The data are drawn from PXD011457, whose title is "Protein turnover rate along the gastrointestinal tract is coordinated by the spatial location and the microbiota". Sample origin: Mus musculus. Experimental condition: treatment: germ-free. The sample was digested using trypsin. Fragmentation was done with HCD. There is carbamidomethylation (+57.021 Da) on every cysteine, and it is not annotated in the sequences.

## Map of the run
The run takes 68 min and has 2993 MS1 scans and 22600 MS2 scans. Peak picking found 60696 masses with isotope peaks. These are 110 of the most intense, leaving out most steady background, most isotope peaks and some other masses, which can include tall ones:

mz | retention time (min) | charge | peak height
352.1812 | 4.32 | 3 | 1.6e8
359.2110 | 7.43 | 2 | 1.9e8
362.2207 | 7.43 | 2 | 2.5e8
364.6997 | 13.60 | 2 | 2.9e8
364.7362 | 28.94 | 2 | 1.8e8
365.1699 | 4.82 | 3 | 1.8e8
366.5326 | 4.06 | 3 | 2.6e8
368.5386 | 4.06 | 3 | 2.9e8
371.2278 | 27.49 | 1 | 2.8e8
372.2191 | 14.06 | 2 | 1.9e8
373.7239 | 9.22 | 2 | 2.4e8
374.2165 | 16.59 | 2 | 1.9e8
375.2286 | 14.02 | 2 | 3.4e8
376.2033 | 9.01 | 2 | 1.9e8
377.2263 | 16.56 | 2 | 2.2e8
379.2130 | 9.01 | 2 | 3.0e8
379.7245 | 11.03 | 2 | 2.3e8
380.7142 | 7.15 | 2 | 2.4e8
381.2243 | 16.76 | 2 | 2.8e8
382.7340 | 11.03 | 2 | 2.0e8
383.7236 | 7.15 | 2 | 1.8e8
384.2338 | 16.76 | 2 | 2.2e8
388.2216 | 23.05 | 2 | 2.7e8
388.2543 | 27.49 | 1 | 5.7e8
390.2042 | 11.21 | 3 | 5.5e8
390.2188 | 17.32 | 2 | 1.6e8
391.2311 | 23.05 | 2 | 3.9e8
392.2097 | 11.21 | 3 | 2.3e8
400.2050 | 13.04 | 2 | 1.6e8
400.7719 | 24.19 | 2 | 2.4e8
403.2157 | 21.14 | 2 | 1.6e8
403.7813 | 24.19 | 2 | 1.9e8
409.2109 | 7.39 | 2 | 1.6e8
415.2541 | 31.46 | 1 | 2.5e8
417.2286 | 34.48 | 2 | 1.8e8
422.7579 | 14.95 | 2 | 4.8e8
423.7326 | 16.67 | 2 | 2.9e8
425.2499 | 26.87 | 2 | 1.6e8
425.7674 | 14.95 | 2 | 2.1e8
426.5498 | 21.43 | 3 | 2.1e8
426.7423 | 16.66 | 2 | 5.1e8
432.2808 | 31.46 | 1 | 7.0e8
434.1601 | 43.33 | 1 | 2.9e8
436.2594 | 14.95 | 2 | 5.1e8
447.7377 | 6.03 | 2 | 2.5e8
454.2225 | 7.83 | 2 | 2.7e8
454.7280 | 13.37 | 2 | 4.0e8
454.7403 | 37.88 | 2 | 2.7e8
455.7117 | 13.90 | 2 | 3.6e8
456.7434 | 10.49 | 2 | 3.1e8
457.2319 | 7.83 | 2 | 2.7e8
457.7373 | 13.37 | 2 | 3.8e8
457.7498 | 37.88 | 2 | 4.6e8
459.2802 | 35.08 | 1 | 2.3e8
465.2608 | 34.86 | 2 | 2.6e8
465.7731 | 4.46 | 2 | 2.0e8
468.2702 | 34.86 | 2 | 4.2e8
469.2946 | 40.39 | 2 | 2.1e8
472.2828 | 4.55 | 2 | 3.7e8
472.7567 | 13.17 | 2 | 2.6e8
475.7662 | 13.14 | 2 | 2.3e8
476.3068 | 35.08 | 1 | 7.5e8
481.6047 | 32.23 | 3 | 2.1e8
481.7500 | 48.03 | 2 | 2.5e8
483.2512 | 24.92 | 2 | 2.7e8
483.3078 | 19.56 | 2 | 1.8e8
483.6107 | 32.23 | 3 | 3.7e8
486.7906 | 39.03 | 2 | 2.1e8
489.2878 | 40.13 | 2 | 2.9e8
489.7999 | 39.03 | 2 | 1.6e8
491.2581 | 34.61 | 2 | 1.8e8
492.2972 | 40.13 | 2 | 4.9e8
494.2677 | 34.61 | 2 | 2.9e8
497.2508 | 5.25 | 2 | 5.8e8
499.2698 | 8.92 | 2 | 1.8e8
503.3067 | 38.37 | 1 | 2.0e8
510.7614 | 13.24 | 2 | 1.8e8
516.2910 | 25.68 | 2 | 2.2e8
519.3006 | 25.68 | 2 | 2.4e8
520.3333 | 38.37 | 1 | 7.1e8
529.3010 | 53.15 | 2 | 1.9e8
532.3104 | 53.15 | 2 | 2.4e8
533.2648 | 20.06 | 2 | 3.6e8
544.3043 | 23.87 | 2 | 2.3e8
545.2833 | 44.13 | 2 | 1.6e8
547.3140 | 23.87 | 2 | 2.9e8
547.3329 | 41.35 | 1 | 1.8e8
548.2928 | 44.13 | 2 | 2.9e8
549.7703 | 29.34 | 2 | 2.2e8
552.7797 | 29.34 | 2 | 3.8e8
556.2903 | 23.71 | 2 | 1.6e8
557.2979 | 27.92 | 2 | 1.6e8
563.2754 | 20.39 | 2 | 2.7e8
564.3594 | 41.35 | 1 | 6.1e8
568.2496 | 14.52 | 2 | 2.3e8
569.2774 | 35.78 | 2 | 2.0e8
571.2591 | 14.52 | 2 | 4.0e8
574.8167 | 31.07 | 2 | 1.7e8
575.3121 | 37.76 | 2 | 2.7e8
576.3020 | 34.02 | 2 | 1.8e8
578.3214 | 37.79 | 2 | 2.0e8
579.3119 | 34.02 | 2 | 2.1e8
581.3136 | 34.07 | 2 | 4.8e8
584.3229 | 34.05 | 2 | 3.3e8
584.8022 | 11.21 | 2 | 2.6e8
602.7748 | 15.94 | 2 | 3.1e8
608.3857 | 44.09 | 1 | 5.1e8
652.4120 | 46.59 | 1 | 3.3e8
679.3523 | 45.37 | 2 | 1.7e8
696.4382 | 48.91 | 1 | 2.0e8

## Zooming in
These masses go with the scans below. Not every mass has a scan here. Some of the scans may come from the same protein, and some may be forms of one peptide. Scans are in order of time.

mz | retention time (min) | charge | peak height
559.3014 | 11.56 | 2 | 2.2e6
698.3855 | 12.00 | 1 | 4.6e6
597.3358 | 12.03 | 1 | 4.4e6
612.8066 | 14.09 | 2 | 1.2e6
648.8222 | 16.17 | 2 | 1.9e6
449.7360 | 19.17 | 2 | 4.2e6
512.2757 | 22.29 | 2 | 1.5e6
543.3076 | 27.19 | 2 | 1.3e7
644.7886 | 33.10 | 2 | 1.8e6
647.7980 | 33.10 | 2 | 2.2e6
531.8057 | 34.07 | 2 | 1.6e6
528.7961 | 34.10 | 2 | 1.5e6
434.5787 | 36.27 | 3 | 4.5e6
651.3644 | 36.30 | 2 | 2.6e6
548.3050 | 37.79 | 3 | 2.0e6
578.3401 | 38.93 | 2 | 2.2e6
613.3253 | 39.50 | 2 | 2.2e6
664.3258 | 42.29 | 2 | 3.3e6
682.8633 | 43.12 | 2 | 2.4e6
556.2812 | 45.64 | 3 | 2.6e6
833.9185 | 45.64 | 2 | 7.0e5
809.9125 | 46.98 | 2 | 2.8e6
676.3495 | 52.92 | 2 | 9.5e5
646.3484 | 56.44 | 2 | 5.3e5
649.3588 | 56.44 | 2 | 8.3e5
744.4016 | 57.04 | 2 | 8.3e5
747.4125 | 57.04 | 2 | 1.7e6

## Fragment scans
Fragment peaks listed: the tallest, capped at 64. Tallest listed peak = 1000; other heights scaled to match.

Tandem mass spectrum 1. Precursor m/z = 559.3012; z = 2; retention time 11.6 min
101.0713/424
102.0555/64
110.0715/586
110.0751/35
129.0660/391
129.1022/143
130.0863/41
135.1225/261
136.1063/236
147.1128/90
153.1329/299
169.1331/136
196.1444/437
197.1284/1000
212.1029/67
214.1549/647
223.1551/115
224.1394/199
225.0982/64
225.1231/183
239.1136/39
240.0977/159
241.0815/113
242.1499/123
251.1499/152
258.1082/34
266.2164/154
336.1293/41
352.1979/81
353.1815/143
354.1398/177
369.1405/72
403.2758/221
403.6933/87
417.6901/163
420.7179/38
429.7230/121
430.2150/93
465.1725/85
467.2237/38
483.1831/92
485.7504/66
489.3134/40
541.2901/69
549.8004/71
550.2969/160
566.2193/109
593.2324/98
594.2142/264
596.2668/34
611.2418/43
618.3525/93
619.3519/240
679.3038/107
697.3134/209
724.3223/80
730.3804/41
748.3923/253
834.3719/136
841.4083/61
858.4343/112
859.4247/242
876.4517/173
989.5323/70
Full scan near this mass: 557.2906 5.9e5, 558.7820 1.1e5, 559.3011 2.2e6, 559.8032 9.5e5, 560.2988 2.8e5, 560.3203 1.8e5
Suggested sequence: QIQESEHIK(+6.02) [0.99]
From: Myosin light chain kinase, smooth muscle (Mylk, Q6PDN3)
Ions assigned: y(1) = 153.1329, y(2) = 266.2164, y(3) = 403.2758, y(5) = 619.3519, y(6) = 748.3923, y(7) = 876.4517, y(8) = 989.5323, b(2) = 242.1499, y(1)-H2O = 135.1225, y(1)-NH3 = 136.1063, y(6)-H2O = 730.3804, y(7)-H2O = 858.4343, y(7)-NH3 = 859.4247, y(7)-H2O^2 = 429.7230, y(7)-NH3^2 = 430.2150, b(2)-H2O = 224.1394, b(2)-NH3 = 225.1231, b(3)-H2O = 352.1979, b(3)-NH3 = 353.1815, b(6)-H2O = 697.3134, b(7)-H2O = 834.3719, b(7)-H2O^2 = 417.6901, a(1) = 101.0713, a(2) = 214.1549, parent-H2O^2 = 550.2969, internal HI-CO = 223.1551, internal QE-H2O = 240.0977, internal HI = 251.1499, internal QE = 258.1082, internal SEH-H2O = 336.1293, internal SEH = 354.1398, internal SEHI = 467.2237, internal ESEH = 483.1831, immonium E = 102.0555, immonium H = 110.0715

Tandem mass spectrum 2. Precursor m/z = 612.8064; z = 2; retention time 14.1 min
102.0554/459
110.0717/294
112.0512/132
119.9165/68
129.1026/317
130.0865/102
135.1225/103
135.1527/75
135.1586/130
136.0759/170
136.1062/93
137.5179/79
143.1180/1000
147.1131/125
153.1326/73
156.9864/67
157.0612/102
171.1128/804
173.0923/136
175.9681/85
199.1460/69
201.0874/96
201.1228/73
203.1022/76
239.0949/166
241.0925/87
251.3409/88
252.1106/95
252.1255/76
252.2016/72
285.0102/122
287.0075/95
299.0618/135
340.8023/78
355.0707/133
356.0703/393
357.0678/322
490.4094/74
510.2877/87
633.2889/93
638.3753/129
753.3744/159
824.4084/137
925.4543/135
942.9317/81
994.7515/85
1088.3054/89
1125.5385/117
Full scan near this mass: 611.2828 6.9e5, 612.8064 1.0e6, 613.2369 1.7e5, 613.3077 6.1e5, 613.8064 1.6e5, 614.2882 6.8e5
Suggested sequence: VAETANEEEVK(+6.02) [0.99]
From: ATP-binding cassette sub-family E member 1 (Abce1, P61222)
Ions assigned: y(1) = 153.1326, y(2) = 252.2016, y(4) = 510.2877, y(6) = 753.3744, y(7) = 824.4084, y(8) = 925.4543, y(10) = 1125.5385, b(2) = 171.1128, y(1)-H2O = 135.1225, y(1)-NH3 = 136.1062, a(2) = 143.1180, immonium E = 102.0554

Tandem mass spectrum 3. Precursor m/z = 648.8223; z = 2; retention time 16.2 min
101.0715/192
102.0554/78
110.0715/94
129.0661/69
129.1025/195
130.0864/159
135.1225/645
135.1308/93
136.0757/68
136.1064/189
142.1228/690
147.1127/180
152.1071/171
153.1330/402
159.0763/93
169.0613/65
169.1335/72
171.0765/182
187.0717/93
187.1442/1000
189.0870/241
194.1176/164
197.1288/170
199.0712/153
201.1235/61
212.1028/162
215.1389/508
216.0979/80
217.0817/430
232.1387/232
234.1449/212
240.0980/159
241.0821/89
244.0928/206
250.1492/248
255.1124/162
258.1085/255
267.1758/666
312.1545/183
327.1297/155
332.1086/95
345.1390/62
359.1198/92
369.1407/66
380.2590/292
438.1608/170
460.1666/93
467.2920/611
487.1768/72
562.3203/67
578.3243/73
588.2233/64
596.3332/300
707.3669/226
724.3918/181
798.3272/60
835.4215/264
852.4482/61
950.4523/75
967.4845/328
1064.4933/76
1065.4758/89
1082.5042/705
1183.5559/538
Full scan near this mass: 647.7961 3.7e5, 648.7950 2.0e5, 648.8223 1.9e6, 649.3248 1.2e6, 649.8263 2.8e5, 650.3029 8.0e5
Suggested sequence: ITDDQQESLNK(+6.02) [0.99]
From: Lupus La protein homolog (Ssb, P32067)
Ions assigned: y(1) = 153.1330, y(2) = 267.1758, y(3) = 380.2590, y(4) = 467.2920, y(5) = 596.3332, y(6) = 724.3918, y(7) = 852.4482, y(8) = 967.4845, y(9) = 1082.5042, y(10) = 1183.5559, b(2) = 215.1389, y(1)-H2O = 135.1225, y(1)-NH3 = 136.1064, y(2)-NH3 = 250.1492, y(5)-H2O = 578.3243, y(6)-NH3 = 707.3669, y(7)-NH3 = 835.4215, y(8)-NH3 = 950.4523, y(9)-H2O = 1064.4933, y(9)-NH3 = 1065.4758, b(2)-H2O = 197.1288, b(3)-H2O = 312.1545, a(2) = 187.1442, internal TD-CO = 189.0870, internal TD-H2O = 199.0712, internal SL = 201.1235, internal DQ-CO = 216.0979, internal TD = 217.0817, internal QE-H2O = 240.0980, internal DQ = 244.0928, internal QE = 258.1085, internal QES-H2O = 327.1297, internal TDD = 332.1086, internal QES = 345.1390, internal DDQ = 359.1198, internal TDDQ = 460.1666, internal DDQQ = 487.1768, immonium Q = 101.0715, immonium E = 102.0554

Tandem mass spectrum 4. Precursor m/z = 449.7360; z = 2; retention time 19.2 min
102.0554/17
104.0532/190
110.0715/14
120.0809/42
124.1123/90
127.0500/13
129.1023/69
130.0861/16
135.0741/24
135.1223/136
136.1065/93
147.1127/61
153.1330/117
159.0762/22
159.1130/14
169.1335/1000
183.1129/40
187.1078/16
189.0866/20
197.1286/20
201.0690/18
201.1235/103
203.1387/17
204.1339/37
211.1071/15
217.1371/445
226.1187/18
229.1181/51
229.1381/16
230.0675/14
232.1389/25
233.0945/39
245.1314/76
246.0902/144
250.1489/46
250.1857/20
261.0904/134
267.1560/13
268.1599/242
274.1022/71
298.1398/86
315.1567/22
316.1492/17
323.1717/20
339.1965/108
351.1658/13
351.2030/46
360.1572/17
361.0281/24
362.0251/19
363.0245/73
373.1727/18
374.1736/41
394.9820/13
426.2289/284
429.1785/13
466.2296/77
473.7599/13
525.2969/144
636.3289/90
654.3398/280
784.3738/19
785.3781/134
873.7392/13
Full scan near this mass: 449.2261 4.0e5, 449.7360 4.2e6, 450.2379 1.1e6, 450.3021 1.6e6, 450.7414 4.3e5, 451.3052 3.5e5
Suggested sequence: LMEVSADK(+6.02) [0.99]
From: Lupus La protein homolog (Ssb, P32067)
Ions assigned: y(1) = 153.1330, y(2) = 268.1599, y(3) = 339.1965, y(4) = 426.2289, y(5) = 525.2969, y(6) = 654.3398, y(7) = 785.3781, b(2) = 245.1314, b(3) = 374.1736, y(1)-H2O = 135.1223, y(1)-NH3 = 136.1065, y(2)-H2O = 250.1489, y(6)-H2O = 636.3289, a(2) = 217.1371, internal SA = 159.0762, internal VS-CO = 159.1130, internal VS = 187.1078, internal EV-CO = 201.1235, internal EV-H2O = 211.1071, internal EV = 229.1181, internal ME-CO = 233.0945, internal ME = 261.0904, internal SAD = 274.1022, internal EVS-H2O = 298.1398, internal EVS = 316.1492, internal MEV = 360.1572, internal VSAD = 373.1727, immonium E = 102.0554, immonium M = 104.0532

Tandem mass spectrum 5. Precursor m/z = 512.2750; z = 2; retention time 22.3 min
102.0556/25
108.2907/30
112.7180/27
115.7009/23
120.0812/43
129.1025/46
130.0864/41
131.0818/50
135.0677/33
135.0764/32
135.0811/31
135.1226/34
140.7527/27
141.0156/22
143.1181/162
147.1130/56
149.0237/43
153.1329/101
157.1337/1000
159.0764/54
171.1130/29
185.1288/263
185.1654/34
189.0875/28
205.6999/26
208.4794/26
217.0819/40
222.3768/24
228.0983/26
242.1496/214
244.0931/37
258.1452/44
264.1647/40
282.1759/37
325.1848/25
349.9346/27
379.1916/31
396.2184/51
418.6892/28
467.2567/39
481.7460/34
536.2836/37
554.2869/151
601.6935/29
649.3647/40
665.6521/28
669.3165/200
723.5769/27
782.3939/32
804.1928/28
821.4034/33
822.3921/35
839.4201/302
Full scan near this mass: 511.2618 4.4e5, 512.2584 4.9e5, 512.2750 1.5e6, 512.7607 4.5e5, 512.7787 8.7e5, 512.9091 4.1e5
Suggested sequence: ALGLDSANEK(+6.02) [0.99]
From: Peptidyl-prolyl cis-trans isomerase FKBP5 (Fkbp5, Q64378)
Ions assigned: y(1) = 153.1329, y(2) = 282.1759, y(3) = 396.2184, y(4) = 467.2567, y(5) = 554.2869, y(6) = 669.3165, y(7) = 782.3939, y(8) = 839.4201, b(2) = 185.1288, b(3) = 242.1496, y(1)-H2O = 135.1226, y(2)-H2O = 264.1647, y(3)-NH3 = 379.1916, y(8)-H2O = 821.4034, y(8)-NH3 = 822.3921, a(2) = 157.1337, internal SA-CO = 131.0818, internal LG-CO = 143.1181, internal SA = 159.0764, internal LG = 171.1130, internal NE = 244.0931, immonium E = 102.0556

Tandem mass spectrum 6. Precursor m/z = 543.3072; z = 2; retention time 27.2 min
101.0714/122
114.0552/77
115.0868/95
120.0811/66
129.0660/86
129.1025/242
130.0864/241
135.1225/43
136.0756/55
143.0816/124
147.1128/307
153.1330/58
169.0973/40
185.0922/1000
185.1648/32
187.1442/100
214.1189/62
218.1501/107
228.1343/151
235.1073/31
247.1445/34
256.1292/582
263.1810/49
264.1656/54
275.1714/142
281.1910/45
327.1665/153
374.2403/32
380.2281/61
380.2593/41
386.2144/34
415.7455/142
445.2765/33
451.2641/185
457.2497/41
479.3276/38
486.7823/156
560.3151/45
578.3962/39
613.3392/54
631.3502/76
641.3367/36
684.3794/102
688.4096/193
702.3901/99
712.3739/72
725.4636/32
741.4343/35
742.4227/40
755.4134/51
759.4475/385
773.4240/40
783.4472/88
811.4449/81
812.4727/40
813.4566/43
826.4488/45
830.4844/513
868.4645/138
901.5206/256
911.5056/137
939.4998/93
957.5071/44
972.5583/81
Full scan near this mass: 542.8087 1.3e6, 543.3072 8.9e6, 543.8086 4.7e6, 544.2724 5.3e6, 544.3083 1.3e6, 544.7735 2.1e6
Suggested sequence: (+42.01)-AAAAASRAVGAK [0.99]
From: NADH dehydrogenase [ubiquinone] 1 alpha subcomplex subunit 2 (Ndufa2, Q9CQ75)
Ions assigned: y(1) = 147.1128, y(2) = 218.1501, y(3) = 275.1714, y(4) = 374.2403, y(5) = 445.2765, y(7) = 688.4096, y(8) = 759.4475, y(8)^2 = 380.2281, y(9) = 830.4844, y(9)^2 = 415.7455, y(10) = 901.5206, y(10)^2 = 451.2641, y(11) = 972.5583, y(11)^2 = 486.7823, b(1) = 114.0552, b(2) = 185.0922, b(3) = 256.1292, b(4) = 327.1665, b(7) = 641.3367, b(8) = 712.3739, b(9) = 811.4449, b(10) = 868.4645, b(11) = 939.4998, y(1)-H2O = 129.1025, y(1)-NH3 = 130.0864, y(8)-H2O = 741.4343, y(8)-NH3 = 742.4227, y(9)-H2O = 812.4727, y(9)-NH3 = 813.4566, a(3) = 228.1343, a(7) = 613.3392, a(8) = 684.3794, a(9) = 783.4472, a(11) = 911.5056, internal GA-CO = 101.0714, internal AA-CO = 115.0868, internal GA = 129.0660, internal AA = 143.0816, internal AAA = 214.1189, internal AASR = 386.2144

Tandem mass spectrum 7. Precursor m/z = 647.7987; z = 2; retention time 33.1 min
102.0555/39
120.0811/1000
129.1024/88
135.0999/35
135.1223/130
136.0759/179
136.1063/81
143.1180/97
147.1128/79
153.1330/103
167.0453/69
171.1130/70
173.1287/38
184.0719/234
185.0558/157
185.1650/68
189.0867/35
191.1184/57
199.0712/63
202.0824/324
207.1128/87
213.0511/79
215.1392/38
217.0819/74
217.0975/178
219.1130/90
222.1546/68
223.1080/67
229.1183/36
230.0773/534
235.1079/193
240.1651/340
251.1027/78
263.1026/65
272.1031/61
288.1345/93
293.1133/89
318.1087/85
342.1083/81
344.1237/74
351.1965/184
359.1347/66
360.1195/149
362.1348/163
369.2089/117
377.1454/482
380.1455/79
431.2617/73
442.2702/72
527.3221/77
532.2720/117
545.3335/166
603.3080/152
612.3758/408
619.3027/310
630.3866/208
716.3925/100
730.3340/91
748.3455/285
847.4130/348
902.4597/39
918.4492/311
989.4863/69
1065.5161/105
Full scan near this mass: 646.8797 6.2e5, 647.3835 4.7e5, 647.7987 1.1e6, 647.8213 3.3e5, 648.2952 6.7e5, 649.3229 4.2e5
Suggested sequence: NDFAVESYESK(+6.02) [0.99]
From: Protein Niban 1 (Niban1, Q3UW53)
Ions assigned: y(1) = 153.1330, y(2) = 240.1651, y(3) = 369.2089, y(4) = 532.2720, y(5) = 619.3027, y(6) = 748.3455, y(7) = 847.4130, y(8) = 918.4492, y(9) = 1065.5161, b(2) = 230.0773, b(3) = 377.1454, y(1)-H2O = 135.1223, y(1)-NH3 = 136.1063, y(2)-H2O = 222.1546, y(3)-H2O = 351.1965, y(6)-H2O = 730.3340, b(2)-NH3 = 213.0511, b(3)-H2O = 359.1347, b(3)-NH3 = 360.1195, a(2) = 202.0824, internal AV-CO = 143.1180, internal AV = 171.1130, internal ES-CO = 189.0867, internal FA-CO = 191.1184, internal ES-H2O = 199.0712, internal ES = 217.0819, internal FA = 219.1130, internal SY-CO = 223.1080, internal VE = 229.1183, internal DF-CO = 235.1079, internal SY = 251.1027, internal DF = 263.1026, internal YE = 293.1133, internal ESY-H2O = 362.1348, internal ESY = 380.1455, immonium E = 102.0555, immonium F = 120.0811, immonium Y = 136.0759

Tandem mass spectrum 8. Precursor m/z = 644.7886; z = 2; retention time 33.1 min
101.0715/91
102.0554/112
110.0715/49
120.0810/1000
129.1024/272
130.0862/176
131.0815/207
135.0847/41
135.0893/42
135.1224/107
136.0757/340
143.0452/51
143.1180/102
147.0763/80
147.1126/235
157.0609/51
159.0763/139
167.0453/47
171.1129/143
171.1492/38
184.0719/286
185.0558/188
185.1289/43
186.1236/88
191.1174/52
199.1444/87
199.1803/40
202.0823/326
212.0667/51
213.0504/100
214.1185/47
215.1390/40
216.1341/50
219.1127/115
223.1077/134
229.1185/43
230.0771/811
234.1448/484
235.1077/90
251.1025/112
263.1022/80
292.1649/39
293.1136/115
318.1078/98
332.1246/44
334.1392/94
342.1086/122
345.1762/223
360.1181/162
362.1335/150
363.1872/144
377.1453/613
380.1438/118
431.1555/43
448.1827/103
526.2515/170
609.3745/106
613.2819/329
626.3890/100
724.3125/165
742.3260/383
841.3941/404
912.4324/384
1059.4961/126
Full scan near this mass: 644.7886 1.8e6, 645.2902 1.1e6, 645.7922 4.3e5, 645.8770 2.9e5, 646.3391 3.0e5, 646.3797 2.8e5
Relative to scan 7, the neutral mass is about 6.02 Da lighter. Recurring here: that scan's b(2) and b(3). Moved by the same mass: that scan's y(1) to 147.1126, y(2) to 234.1448, y(3) to 363.1872, y(4) to 526.2515, y(5) to 613.2819.
Suggested sequence: NDFAVESYESK [0.99]
From: Protein Niban 1 (Niban1, Q3UW53)
Ions assigned: y(1) = 147.1126, y(2) = 234.1448, y(3) = 363.1872, y(4) = 526.2515, y(5) = 613.2819, y(6) = 742.3260, y(7) = 841.3941, y(8) = 912.4324, y(9) = 1059.4961, b(2) = 230.0771, b(3) = 377.1453, b(4) = 448.1827, y(1)-H2O = 129.1024, y(1)-NH3 = 130.0862, y(2)-H2O = 216.1341, y(3)-H2O = 345.1762, y(6)-H2O = 724.3125, b(2)-H2O = 212.0667, b(2)-NH3 = 213.0504, b(3)-NH3 = 360.1181, b(4)-NH3 = 431.1555, a(2) = 202.0823, internal AV-CO = 143.1180, internal AV = 171.1129, internal FA-CO = 191.1174, internal FA = 219.1127, internal SY-CO = 223.1077, internal VE = 229.1185, internal DF-CO = 235.1077, internal SY = 251.1025, internal DF = 263.1022, internal YE = 293.1136, internal DFA = 334.1392, internal ESY-H2O = 362.1335, internal ESY = 380.1438, immonium E = 102.0554, immonium F = 120.0810, immonium Y = 136.0757

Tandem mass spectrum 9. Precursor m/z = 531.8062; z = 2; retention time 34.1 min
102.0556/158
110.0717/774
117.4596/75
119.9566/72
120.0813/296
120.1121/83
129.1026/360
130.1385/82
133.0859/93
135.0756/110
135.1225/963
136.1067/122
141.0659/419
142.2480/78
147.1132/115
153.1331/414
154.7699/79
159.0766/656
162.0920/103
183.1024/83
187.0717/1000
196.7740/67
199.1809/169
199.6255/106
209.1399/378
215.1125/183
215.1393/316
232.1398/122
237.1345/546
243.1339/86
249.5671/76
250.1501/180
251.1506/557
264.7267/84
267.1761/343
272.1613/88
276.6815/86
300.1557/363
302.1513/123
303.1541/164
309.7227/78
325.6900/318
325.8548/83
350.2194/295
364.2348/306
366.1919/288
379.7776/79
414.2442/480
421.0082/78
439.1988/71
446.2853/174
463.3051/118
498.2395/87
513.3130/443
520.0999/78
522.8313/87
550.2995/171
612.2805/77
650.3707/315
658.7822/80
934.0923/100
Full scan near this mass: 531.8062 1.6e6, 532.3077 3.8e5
Suggested sequence: GELIHVFNK(+6.02) [0.99]
From: Cytosolic 5'-nucleotidase 3A (Nt5c3a, Q9D020)
Ions assigned: y(1) = 153.1331, y(2) = 267.1761, y(3) = 414.2442, y(4) = 513.3130, y(5) = 650.3707, y(5)^2 = 325.6900, b(2) = 187.0717, b(3) = 300.1557, b(5) = 550.2995, y(1)-H2O = 135.1225, y(1)-NH3 = 136.1067, y(2)-NH3 = 250.1501, a(2) = 159.0766, a(3) = 272.1613, internal HV-CO = 209.1399, internal EL-CO = 215.1393, internal HV = 237.1345, internal EL = 243.1339, internal IH = 251.1506, internal IHV = 350.2194, internal LIH = 364.2348, internal LIHV = 463.3051, immonium E = 102.0556, immonium H = 110.0717, immonium F = 120.0813

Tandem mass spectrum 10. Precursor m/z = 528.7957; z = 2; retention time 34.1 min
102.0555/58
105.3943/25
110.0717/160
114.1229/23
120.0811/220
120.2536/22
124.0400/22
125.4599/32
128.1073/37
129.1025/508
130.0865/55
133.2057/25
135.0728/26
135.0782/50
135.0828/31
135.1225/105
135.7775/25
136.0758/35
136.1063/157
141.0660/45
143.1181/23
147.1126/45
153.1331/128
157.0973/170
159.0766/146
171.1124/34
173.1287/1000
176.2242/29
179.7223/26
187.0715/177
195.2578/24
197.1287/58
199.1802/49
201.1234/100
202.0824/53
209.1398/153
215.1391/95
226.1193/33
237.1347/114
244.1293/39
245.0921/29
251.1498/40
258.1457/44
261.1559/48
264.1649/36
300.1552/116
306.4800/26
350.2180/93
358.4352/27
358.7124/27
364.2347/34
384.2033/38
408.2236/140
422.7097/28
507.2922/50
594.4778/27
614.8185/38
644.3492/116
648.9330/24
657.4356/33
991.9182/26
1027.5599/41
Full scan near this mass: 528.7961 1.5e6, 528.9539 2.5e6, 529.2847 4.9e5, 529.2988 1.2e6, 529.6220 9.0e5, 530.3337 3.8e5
Relative to scan 9, this peptide measures about 6.02 Da lighter. Recurring here: scan 9's b(2) and b(3). Shifted by that mass: that scan's y(1) to 147.1126, y(2) to 261.1559, y(3) to 408.2236, y(4) to 507.2922, y(5) to 644.3492.
Suggested sequence: GELIHVFNK [0.99]
From: Cytosolic 5'-nucleotidase 3A (Nt5c3a, Q9D020)
Ions assigned: y(1) = 147.1126, y(2) = 261.1559, y(3) = 408.2236, y(4) = 507.2922, y(5) = 644.3492, b(2) = 187.0715, b(3) = 300.1552, y(1)-H2O = 129.1025, y(1)-NH3 = 130.0865, y(2)-NH3 = 244.1293, a(2) = 159.0766, internal IHV = 350.2180, internal LIH = 364.2347, internal HVF = 384.2033, immonium E = 102.0555, immonium H = 110.0717, immonium F = 120.0811

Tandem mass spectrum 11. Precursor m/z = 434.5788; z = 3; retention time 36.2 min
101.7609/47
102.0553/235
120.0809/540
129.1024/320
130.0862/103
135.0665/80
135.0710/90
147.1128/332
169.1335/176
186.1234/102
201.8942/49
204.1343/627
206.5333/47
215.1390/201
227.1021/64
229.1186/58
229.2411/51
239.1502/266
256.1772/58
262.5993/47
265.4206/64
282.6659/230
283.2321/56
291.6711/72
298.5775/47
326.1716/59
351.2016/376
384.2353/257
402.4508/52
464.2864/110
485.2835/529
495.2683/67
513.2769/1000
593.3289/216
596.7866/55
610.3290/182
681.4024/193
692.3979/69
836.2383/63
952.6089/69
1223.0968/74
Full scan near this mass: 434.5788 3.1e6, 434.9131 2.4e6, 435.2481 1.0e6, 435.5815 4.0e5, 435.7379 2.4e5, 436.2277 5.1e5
Suggested sequence: VRAGEPVELFGK [0.99]
From: Myosin light chain kinase, smooth muscle (Mylk, Q6PDN3)
Ions assigned: y(1) = 147.1128, y(2) = 204.1343, y(3) = 351.2016, y(4) = 464.2864, y(5) = 593.3289, y(6) = 692.3979, b(2) = 256.1772, b(4) = 384.2353, b(5) = 513.2769, b(6) = 610.3290, y(1)-H2O = 129.1024, y(1)-NH3 = 130.0862, y(2)-H2O = 186.1234, b(2)-NH3 = 239.1502, b(2)-NH3^2 = 120.0809, b(5)-H2O = 495.2683, a(5) = 485.2835, internal EP = 227.1021, internal VE = 229.1186, internal EPV = 326.1716, immonium E = 102.0553

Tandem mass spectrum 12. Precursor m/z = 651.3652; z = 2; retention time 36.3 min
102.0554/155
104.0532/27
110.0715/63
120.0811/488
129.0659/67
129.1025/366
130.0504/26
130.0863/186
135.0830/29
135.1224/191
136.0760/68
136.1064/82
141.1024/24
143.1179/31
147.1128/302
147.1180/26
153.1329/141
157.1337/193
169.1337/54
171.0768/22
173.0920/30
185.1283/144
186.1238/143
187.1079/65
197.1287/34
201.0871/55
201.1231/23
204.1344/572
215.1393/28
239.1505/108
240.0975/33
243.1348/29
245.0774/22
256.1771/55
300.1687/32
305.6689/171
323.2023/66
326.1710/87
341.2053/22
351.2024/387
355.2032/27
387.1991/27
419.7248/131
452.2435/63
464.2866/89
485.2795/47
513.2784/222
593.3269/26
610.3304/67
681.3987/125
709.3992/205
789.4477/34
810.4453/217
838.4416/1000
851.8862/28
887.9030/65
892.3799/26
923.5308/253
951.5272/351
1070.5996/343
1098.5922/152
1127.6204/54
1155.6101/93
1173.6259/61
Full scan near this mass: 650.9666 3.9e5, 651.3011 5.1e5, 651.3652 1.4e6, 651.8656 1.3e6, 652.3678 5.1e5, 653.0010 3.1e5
Same neutral mass as scan 11, at another charge and at about the same time. Recurring here: that scan's b(2), b(5), b(6), y(1), y(2), y(3), y(4) and y(5).
Suggested sequence: VRAGEPVELFGK [0.99]
From: Myosin light chain kinase, smooth muscle (Mylk, Q6PDN3)
Ions assigned: y(1) = 147.1128, y(2) = 204.1344, y(3) = 351.2024, y(4) = 464.2866, y(5) = 593.3269, y(7) = 789.4477, b(2) = 256.1771, b(5) = 513.2784, b(6) = 610.3304, b(6)^2 = 305.6689, b(7) = 709.3992, b(7)^2 = 355.2032, b(8) = 838.4416, b(8)^2 = 419.7248, b(9) = 951.5272, b(10) = 1098.5922, b(11) = 1155.6101, y(1)-H2O = 129.1025, y(1)-NH3 = 130.0863, y(2)-H2O = 186.1238, y(2)-NH3 = 187.1079, b(2)-NH3 = 239.1505, a(5) = 485.2795, a(8) = 810.4453, a(9) = 923.5308, a(10) = 1070.5996, a(11) = 1127.6204, internal AG = 129.0659, internal PV-CO = 169.1337, internal PV = 197.1287, internal EL-CO = 215.1393, internal EL = 243.1348, internal EPV = 326.1710, immonium E = 102.0554, immonium F = 120.0811

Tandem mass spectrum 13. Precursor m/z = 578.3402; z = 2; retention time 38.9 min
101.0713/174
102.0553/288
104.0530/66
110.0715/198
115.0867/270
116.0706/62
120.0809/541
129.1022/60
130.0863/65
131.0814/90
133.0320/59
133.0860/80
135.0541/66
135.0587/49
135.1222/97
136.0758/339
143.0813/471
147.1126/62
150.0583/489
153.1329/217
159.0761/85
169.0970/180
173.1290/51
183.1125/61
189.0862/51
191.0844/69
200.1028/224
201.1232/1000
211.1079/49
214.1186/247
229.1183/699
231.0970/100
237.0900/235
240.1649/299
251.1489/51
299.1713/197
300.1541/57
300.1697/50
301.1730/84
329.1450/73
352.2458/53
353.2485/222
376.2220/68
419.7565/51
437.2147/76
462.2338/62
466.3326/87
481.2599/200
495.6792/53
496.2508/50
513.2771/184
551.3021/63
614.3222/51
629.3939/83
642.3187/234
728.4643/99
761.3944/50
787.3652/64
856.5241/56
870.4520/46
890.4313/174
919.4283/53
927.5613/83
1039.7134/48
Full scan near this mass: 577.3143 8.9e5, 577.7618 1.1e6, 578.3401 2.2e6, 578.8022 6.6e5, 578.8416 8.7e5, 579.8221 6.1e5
Suggested sequence: VEAQVYILSK(+6.02) [0.99]
From: Elongation factor Tu, mitochondrial (Tufm, Q8BFR5)
Ions assigned: y(1) = 153.1329, y(2) = 240.1649, y(3) = 353.2485, y(4) = 466.3326, y(5) = 629.3939, y(6) = 728.4643, y(7) = 856.5241, y(8) = 927.5613, b(2) = 229.1183, b(3) = 300.1541, y(1)-H2O = 135.1222, y(7)-H2O^2 = 419.7565, b(2)-H2O = 211.1079, a(2) = 201.1232, internal AQV = 299.1713, internal EAQ = 329.1450, internal VYI = 376.2220, internal AQVY = 462.2338, immonium Q = 101.0713, immonium E = 102.0553, immonium Y = 136.0758

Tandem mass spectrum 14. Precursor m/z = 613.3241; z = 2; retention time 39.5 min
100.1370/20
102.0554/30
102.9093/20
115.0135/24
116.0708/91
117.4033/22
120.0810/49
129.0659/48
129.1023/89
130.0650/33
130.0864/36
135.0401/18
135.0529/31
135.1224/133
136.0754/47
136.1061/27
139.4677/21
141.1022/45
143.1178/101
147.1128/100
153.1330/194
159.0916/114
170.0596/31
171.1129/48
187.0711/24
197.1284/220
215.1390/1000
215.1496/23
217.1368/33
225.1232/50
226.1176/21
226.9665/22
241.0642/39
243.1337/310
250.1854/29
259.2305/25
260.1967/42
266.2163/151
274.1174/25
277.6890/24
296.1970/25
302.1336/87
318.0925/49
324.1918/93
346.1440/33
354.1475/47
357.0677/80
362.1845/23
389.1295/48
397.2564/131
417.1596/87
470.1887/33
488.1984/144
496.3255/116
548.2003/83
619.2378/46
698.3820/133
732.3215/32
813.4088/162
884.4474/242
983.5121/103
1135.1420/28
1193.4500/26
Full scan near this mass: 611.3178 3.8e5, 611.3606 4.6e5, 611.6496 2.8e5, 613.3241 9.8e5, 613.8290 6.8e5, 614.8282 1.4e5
Suggested sequence: EIVADSDVMLK(+6.02) [0.99]
From: Cytosolic 5'-nucleotidase 3A (Nt5c3a, Q9D020)
Ions assigned: y(1) = 153.1330, y(2) = 266.2163, y(3) = 397.2564, y(4) = 496.3255, y(6) = 698.3820, y(7) = 813.4088, y(8) = 884.4474, y(9) = 983.5121, b(2) = 243.1337, y(1)-H2O = 135.1224, y(1)-NH3 = 136.1061, b(2)-H2O = 225.1232, b(3)-H2O = 324.1918, a(1) = 102.0554, a(2) = 215.1390, internal VA-CO = 143.1178, internal VA = 171.1129, internal AD = 187.0711, internal SDV = 302.1336, internal DSD = 318.0925, internal DVM = 346.1440, internal ADSD = 389.1295, internal DSDV = 417.1596

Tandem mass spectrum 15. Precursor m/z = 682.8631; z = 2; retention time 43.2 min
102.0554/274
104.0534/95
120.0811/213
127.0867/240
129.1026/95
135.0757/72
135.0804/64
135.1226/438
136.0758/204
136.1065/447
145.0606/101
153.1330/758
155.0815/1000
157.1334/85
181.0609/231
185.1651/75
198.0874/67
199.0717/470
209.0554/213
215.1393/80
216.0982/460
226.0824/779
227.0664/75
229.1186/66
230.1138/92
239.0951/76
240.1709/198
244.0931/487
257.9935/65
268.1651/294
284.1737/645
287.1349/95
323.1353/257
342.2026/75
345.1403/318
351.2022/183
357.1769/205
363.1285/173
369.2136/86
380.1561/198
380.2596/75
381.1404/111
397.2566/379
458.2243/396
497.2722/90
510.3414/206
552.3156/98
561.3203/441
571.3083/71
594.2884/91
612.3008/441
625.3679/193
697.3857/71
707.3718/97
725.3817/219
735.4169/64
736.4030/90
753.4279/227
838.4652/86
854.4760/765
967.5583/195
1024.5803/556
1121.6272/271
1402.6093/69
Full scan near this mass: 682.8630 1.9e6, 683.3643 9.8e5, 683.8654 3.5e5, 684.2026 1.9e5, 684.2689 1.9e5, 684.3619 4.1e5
Suggested sequence: ENPGLTQDIIMK(+6.02) [0.99]
From: Programmed cell death protein 10 (Pdcd10, Q8VE70)
Ions assigned: y(1) = 153.1330, y(2) = 284.1737, y(3) = 397.2566, y(4) = 510.3414, y(5) = 625.3679, y(6) = 753.4279, y(7) = 854.4760, y(8) = 967.5583, y(9) = 1024.5803, y(10) = 1121.6272, y(10)^2 = 561.3203, b(2) = 244.0931, b(6) = 612.3008, y(1)-H2O = 135.1226, y(1)-NH3 = 136.1065, y(6)-H2O = 735.4169, y(6)-NH3 = 736.4030, y(10)-H2O^2 = 552.3156, b(2)-H2O = 226.0824, b(2)-NH3 = 227.0664, b(3)-H2O = 323.1353, b(4)-H2O = 380.1561, b(4)-NH3 = 381.1404, b(6)-H2O = 594.2884, a(1) = 102.0554, a(2) = 216.0982, internal PG-CO = 127.0867, internal PG = 155.0815, internal LT = 215.1393, internal DI = 229.1186, internal TQ = 230.1138, internal PGL = 268.1651, internal DII = 342.2026, internal TQD = 345.1403, internal QDI = 357.1769, internal PGLT = 369.2136, internal LTQD = 458.2243, internal PGLTQ = 497.2722, immonium M = 104.0534

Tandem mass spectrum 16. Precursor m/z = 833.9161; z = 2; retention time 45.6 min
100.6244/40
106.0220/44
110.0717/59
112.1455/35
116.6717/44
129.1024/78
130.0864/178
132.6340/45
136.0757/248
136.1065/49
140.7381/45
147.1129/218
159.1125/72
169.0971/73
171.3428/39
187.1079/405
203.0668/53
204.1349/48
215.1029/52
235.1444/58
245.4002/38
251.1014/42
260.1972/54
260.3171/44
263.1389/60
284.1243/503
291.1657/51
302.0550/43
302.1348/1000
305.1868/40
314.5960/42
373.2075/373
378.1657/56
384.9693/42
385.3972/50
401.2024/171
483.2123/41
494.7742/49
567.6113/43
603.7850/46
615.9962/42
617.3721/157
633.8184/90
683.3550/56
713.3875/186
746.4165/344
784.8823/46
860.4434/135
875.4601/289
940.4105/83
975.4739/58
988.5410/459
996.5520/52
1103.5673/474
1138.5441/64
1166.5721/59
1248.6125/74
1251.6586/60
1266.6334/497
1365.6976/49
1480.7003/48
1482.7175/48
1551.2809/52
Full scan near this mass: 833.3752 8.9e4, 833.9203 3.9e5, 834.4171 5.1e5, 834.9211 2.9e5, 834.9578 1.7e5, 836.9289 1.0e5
Suggested sequence: VSDVYDIEERLGSGK [0.99]
From: Myosin light chain kinase, smooth muscle (Mylk, Q6PDN3)
Ions assigned: y(1) = 147.1129, y(2) = 204.1349, y(3) = 291.1657, y(6) = 617.3721, y(7) = 746.4165, y(8) = 875.4601, y(9) = 988.5410, y(9)^2 = 494.7742, y(10) = 1103.5673, y(11) = 1266.6334, y(11)^2 = 633.8184, y(12) = 1365.6976, y(12)^2 = 683.3550, b(2) = 187.1079, b(3) = 302.1348, b(4) = 401.2024, b(10)^2 = 603.7850, y(1)-H2O = 129.1024, y(1)-NH3 = 130.0864, y(11)-H2O = 1248.6125, b(2)-H2O = 169.0971, b(3)-H2O = 284.1243, a(2) = 159.1125, a(4) = 373.2075, internal SD = 203.0668, internal DV = 215.1029, internal VY-CO = 235.1444, internal VY = 263.1389, internal DVY = 378.1657, immonium Y = 136.0757

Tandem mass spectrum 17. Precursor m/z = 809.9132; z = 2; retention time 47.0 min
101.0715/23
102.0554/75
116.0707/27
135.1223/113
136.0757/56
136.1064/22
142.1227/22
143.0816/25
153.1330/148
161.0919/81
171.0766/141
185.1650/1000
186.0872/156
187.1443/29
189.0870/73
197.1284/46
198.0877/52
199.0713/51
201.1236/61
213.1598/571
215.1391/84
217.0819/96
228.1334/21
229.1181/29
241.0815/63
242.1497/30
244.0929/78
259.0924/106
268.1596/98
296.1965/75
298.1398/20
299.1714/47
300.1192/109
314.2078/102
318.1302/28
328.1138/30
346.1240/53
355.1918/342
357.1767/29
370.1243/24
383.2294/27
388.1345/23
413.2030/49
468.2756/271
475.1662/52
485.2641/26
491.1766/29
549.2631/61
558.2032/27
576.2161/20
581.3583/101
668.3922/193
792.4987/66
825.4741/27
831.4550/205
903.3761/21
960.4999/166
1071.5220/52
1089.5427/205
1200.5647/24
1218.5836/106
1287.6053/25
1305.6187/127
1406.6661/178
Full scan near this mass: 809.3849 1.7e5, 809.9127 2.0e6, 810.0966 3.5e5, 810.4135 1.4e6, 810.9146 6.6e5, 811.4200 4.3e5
Suggested sequence: VLTSEEEYSLLSDK(+6.02) [0.99]
From: Protein Niban 1 (Niban1, Q3UW53)
Ions assigned: y(1) = 153.1330, y(2) = 268.1596, y(3) = 355.1918, y(4) = 468.2756, y(5) = 581.3583, y(6) = 668.3922, y(7) = 831.4550, y(8) = 960.4999, y(9) = 1089.5427, y(10) = 1218.5836, y(11) = 1305.6187, y(12) = 1406.6661, b(2) = 213.1598, b(3) = 314.2078, y(1)-H2O = 135.1223, y(1)-NH3 = 136.1064, y(9)-H2O = 1071.5220, y(10)-H2O = 1200.5647, y(11)-H2O = 1287.6053, b(3)-H2O = 296.1965, b(4)-H2O = 383.2294, a(2) = 185.1650, internal TS-CO = 161.0919, internal TS-H2O = 171.0766, internal LT-CO = 187.1443, internal TS = 189.0870, internal LT-H2O = 197.1284, internal SE-H2O = 199.0713, internal SL = 201.1236, internal LT = 215.1391, internal SE = 217.0819, internal EE-H2O = 241.0815, internal EE = 259.0924, internal TSE-H2O = 300.1192, internal TSE = 318.1302, internal SEE-H2O = 328.1138, internal SEE = 346.1240, internal EEE-H2O = 370.1243, internal EEE = 388.1345, internal SEEE = 475.1662, immonium E = 102.0554, immonium Y = 136.0757

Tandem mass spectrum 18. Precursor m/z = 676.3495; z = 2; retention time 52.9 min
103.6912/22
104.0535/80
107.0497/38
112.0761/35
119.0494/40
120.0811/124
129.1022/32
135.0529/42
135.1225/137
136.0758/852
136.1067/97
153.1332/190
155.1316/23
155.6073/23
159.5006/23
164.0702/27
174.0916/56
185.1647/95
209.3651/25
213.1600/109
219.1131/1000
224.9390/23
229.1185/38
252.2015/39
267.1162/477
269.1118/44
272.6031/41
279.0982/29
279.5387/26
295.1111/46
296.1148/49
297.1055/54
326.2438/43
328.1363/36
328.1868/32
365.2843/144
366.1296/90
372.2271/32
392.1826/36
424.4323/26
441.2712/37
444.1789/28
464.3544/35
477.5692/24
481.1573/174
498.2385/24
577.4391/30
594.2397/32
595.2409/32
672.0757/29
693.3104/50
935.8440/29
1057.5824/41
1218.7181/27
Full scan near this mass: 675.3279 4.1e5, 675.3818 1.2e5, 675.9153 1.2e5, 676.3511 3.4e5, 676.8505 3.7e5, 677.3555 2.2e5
Suggested sequence: YMDSYDIVLVK(+6.02) [0.99]
From: Cytosolic 5'-nucleotidase 3A (Nt5c3a, Q9D020)
Ions assigned: y(1) = 153.1332, y(2) = 252.2015, y(3) = 365.2843, y(4) = 464.3544, y(5) = 577.4391, y(9) = 1057.5824, b(2) = 295.1111, y(1)-H2O = 135.1225, y(1)-NH3 = 136.1067, a(2) = 267.1162, internal IV-CO = 185.1647, internal IV = 213.1600, internal DI = 229.1185, internal YD = 279.0982, internal IVL = 326.2438, internal DIV = 328.1868, internal DSY = 366.1296, internal YDI = 392.1826, internal DIVL = 441.2712, internal DSYD = 481.1573, immonium M = 104.0535, immonium Y = 136.0758

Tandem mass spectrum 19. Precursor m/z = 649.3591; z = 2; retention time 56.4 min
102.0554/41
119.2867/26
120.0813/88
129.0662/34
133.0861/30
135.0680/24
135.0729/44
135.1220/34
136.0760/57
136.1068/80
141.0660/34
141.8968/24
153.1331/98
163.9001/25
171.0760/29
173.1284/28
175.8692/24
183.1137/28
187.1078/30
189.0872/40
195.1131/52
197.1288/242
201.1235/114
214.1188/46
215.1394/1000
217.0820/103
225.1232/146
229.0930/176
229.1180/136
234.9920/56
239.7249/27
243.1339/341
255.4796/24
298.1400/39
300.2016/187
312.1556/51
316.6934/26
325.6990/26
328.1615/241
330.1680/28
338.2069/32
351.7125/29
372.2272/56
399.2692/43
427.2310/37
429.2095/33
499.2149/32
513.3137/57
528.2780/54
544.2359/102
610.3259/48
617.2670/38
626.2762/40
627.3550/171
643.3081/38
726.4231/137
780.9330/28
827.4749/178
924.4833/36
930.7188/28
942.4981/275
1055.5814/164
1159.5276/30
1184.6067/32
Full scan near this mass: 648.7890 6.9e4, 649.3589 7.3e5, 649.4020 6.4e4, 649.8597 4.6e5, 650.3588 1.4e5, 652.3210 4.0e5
Suggested sequence: ELLDTVNNVFK(+6.02) [0.99]
From: Programmed cell death protein 10 (Pdcd10, Q8VE70)
Ions assigned: y(1) = 153.1331, y(2) = 300.2016, y(3) = 399.2692, y(4) = 513.3137, y(5) = 627.3550, y(6) = 726.4231, y(7) = 827.4749, y(8) = 942.4981, y(9) = 1055.5814, b(2) = 243.1339, y(1)-H2O = 135.1220, y(1)-NH3 = 136.1068, y(5)-NH3 = 610.3259, y(8)-H2O = 924.4833, b(2)-H2O = 225.1232, b(3)-H2O = 338.2069, a(1) = 102.0554, a(2) = 215.1394, internal TV-CO = 173.1284, internal TV-H2O = 183.1137, internal DT-CO = 189.0872, internal TV = 201.1235, internal VN = 214.1188, internal DT = 217.0820, internal NN = 229.0930, internal LD = 229.1180, internal LDT-H2O = 312.1556, internal VNN = 328.1615, internal LDT = 330.1680, internal VNNV = 427.2310, internal TVNN = 429.2095, immonium F = 120.0813

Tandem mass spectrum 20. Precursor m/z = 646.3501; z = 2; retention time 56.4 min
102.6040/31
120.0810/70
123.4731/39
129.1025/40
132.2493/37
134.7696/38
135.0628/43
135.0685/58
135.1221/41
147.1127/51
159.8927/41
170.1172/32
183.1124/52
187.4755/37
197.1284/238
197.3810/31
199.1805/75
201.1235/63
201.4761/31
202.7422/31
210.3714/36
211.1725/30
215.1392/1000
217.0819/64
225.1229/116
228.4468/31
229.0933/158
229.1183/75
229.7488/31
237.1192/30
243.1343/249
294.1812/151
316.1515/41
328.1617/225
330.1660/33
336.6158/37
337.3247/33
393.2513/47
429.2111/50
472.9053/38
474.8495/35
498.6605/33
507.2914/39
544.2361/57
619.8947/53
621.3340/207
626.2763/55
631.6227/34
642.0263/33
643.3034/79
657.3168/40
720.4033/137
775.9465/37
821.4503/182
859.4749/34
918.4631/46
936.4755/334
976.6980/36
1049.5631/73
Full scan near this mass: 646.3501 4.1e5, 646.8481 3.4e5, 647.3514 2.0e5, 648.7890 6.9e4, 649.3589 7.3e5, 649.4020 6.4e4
Compared with scan 19, the neutral mass is about 6.02 Da lighter. The peaks in common include scan 19's b(2). Moved by the same mass: that scan's y(1) to 147.1127, y(2) to 294.1812, y(3) to 393.2513, y(4) to 507.2914, y(5) to 621.3340.
Suggested sequence: ELLDTVNNVFK [0.99]
From: Programmed cell death protein 10 (Pdcd10, Q8VE70)
Ions assigned: y(1) = 147.1127, y(2) = 294.1812, y(3) = 393.2513, y(4) = 507.2914, y(5) = 621.3340, y(6) = 720.4033, y(7) = 821.4503, y(8) = 936.4755, y(9) = 1049.5631, b(2) = 243.1343, y(1)-H2O = 129.1025, y(8)-H2O = 918.4631, b(2)-H2O = 225.1229, a(2) = 215.1392, internal TV-H2O = 183.1124, internal TV = 201.1235, internal DT = 217.0819, internal NN = 229.0933, internal LD = 229.1183, internal DTV = 316.1515, internal VNN = 328.1617, internal LDT = 330.1660, internal TVNN = 429.2111, immonium F = 120.0810

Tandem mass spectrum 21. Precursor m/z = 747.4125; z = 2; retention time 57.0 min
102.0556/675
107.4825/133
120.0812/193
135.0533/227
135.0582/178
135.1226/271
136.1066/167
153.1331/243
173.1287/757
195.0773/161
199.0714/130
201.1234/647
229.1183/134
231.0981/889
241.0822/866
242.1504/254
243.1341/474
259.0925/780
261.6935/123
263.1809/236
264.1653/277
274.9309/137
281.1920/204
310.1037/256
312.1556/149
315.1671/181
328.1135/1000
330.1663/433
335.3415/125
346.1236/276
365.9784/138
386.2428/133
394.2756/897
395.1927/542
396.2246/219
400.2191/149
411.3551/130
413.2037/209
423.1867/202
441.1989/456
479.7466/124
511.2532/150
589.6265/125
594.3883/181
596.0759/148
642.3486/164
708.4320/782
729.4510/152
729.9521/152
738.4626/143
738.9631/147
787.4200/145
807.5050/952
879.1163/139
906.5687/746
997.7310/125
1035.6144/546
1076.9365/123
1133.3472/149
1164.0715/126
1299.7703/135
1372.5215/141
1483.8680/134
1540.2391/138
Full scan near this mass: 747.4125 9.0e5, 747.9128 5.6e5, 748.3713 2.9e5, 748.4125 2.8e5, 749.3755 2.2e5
Suggested sequence: EESLEVVNSILQK(+6.02) [0.99]
From: Cytosolic 5'-nucleotidase 3A (Nt5c3a, Q9D020)
Ions assigned: y(1) = 153.1331, y(2) = 281.1920, y(3) = 394.2756, y(5) = 594.3883, y(6) = 708.4320, y(7) = 807.5050, y(8) = 906.5687, y(9) = 1035.6144, b(2) = 259.0925, b(3) = 346.1236, y(1)-H2O = 135.1226, y(1)-NH3 = 136.1066, y(2)-H2O = 263.1809, y(2)-NH3 = 264.1653, b(2)-H2O = 241.0822, b(3)-H2O = 328.1135, b(4)-H2O = 441.1989, a(1) = 102.0556, a(2) = 231.0981, internal SL-CO = 173.1287, internal SL = 201.1234, internal EV = 229.1183, internal LQ = 242.1504, internal LE = 243.1341, internal ESL-H2O = 312.1556, internal NSI = 315.1671, internal ESL = 330.1663, internal VVNS = 400.2191

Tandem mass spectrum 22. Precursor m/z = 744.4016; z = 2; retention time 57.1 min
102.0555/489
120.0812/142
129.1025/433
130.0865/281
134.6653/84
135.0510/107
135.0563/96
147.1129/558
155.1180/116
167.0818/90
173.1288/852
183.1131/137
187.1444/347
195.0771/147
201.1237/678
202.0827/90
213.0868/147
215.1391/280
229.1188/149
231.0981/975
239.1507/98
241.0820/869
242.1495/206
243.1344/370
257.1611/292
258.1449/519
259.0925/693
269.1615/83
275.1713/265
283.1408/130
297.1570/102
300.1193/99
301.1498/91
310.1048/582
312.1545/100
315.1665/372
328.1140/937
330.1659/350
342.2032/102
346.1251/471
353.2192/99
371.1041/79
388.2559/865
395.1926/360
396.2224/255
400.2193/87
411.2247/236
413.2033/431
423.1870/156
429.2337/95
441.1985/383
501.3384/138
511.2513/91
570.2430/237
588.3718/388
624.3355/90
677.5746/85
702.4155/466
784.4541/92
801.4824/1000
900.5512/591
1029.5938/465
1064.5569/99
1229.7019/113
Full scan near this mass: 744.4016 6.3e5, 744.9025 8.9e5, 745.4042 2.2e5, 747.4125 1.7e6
Relative to scan 21, this peptide measures about 6.02 Da lighter. The peaks in common include scan 21's b(2) and b(3). Shifted by that mass: scan 21's y(1) to 147.1129, y(2) to 275.1713, y(3) to 388.2559, y(5) to 588.3718, y(6) to 702.4155.
Suggested sequence: EESLEVVNSILQK [0.99]
From: Cytosolic 5'-nucleotidase 3A (Nt5c3a, Q9D020)
Ions assigned: y(1) = 147.1129, y(2) = 275.1713, y(3) = 388.2559, y(4) = 501.3384, y(5) = 588.3718, y(6) = 702.4155, y(7) = 801.4824, y(8) = 900.5512, y(9) = 1029.5938, y(11) = 1229.7019, b(2) = 259.0925, b(3) = 346.1251, y(1)-H2O = 129.1025, y(1)-NH3 = 130.0865, y(2)-H2O = 257.1611, y(2)-NH3 = 258.1449, y(7)-NH3 = 784.4541, b(2)-H2O = 241.0820, b(3)-H2O = 328.1140, b(4)-H2O = 441.1985, b(5)-H2O = 570.2430, a(1) = 102.0555, a(2) = 231.0981, internal SL-CO = 173.1288, internal SL-H2O = 183.1131, internal SL = 201.1237, internal NS = 202.0827, internal LE-CO = 215.1391, internal EV = 229.1188, internal LQ = 242.1495, internal LE = 243.1344, internal VNS-H2O = 283.1408, internal NSI-H2O = 297.1570, internal VNS = 301.1498, internal ESL-H2O = 312.1545, internal NSI = 315.1665, internal ESL = 330.1659, internal LEV = 342.2032, internal VVNS = 400.2193, internal SLEV = 429.2337

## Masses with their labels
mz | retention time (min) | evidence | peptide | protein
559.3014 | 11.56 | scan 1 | QIQESEHIK(+6.02) | Mylk
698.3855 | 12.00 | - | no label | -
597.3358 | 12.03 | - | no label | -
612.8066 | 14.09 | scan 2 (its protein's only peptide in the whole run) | VAETANEEEVK(+6.02) | Abce1 (rests on one peptide)
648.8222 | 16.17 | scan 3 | ITDDQQESLNK(+6.02) | Ssb
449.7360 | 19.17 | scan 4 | LMEVSADK(+6.02) | Ssb
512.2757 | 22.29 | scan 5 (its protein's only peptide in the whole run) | ALGLDSANEK(+6.02) | Fkbp5 (rests on one peptide)
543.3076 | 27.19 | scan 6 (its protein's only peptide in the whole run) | (+42.01)-AAAAASRAVGAK | Ndufa2 (rests on one peptide)
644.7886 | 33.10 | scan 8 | NDFAVESYESK | Niban1
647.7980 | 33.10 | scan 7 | NDFAVESYESK(+6.02) | Niban1
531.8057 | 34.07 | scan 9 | GELIHVFNK(+6.02) | Nt5c3a
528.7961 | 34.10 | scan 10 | GELIHVFNK | Nt5c3a
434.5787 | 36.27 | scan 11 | VRAGEPVELFGK | Mylk
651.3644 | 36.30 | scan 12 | VRAGEPVELFGK | Mylk
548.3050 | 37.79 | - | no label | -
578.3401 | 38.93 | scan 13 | VEAQVYILSK(+6.02) | Tufm
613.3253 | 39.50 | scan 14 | EIVADSDVMLK(+6.02) | Nt5c3a
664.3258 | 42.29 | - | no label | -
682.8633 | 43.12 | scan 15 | ENPGLTQDIIMK(+6.02) | Pdcd10
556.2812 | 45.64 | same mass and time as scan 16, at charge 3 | VSDVYDIEERLGSGK | Mylk
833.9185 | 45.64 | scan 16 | VSDVYDIEERLGSGK | Mylk
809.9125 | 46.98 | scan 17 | VLTSEEEYSLLSDK(+6.02) | Niban1
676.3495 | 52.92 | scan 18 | YMDSYDIVLVK(+6.02) | Nt5c3a
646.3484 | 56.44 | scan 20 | ELLDTVNNVFK | Pdcd10
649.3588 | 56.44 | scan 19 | ELLDTVNNVFK(+6.02) | Pdcd10
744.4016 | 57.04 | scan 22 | EESLEVVNSILQK | Nt5c3a
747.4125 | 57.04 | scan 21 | EESLEVVNSILQK(+6.02) | Nt5c3a

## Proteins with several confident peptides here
- Scans 1, 11, 12 and 16: 3 peptides of Myosin light chain kinase, smooth muscle (Mylk, Q6PDN3). These scans cover residues 1271-1282, 1299-1307 and 1482-1496 of its 1941 residues.
- Scans 3 and 4: 2 peptides of Lupus La protein homolog (Ssb, P32067). These scans cover residues 79-86 and 317-327 of its 415 residues.
- Scans 7, 8 and 17: 2 peptides of Protein Niban 1 (Niban1, Q3UW53). These scans cover residues 95-105 and 125-138 of its 926 residues.
- Scans 9, 10, 14, 18, 21 and 22: 4 peptides of Cytosolic 5'-nucleotidase 3A (Nt5c3a, Q9D020). These scans cover residues 167-177, 239-247 and 306-329 of its 331 residues.
- Scans 15, 19 and 20: 2 peptides of Programmed cell death protein 10 (Pdcd10, Q8VE70). These scans cover residues 54-65 and 140-150 of its 212 residues.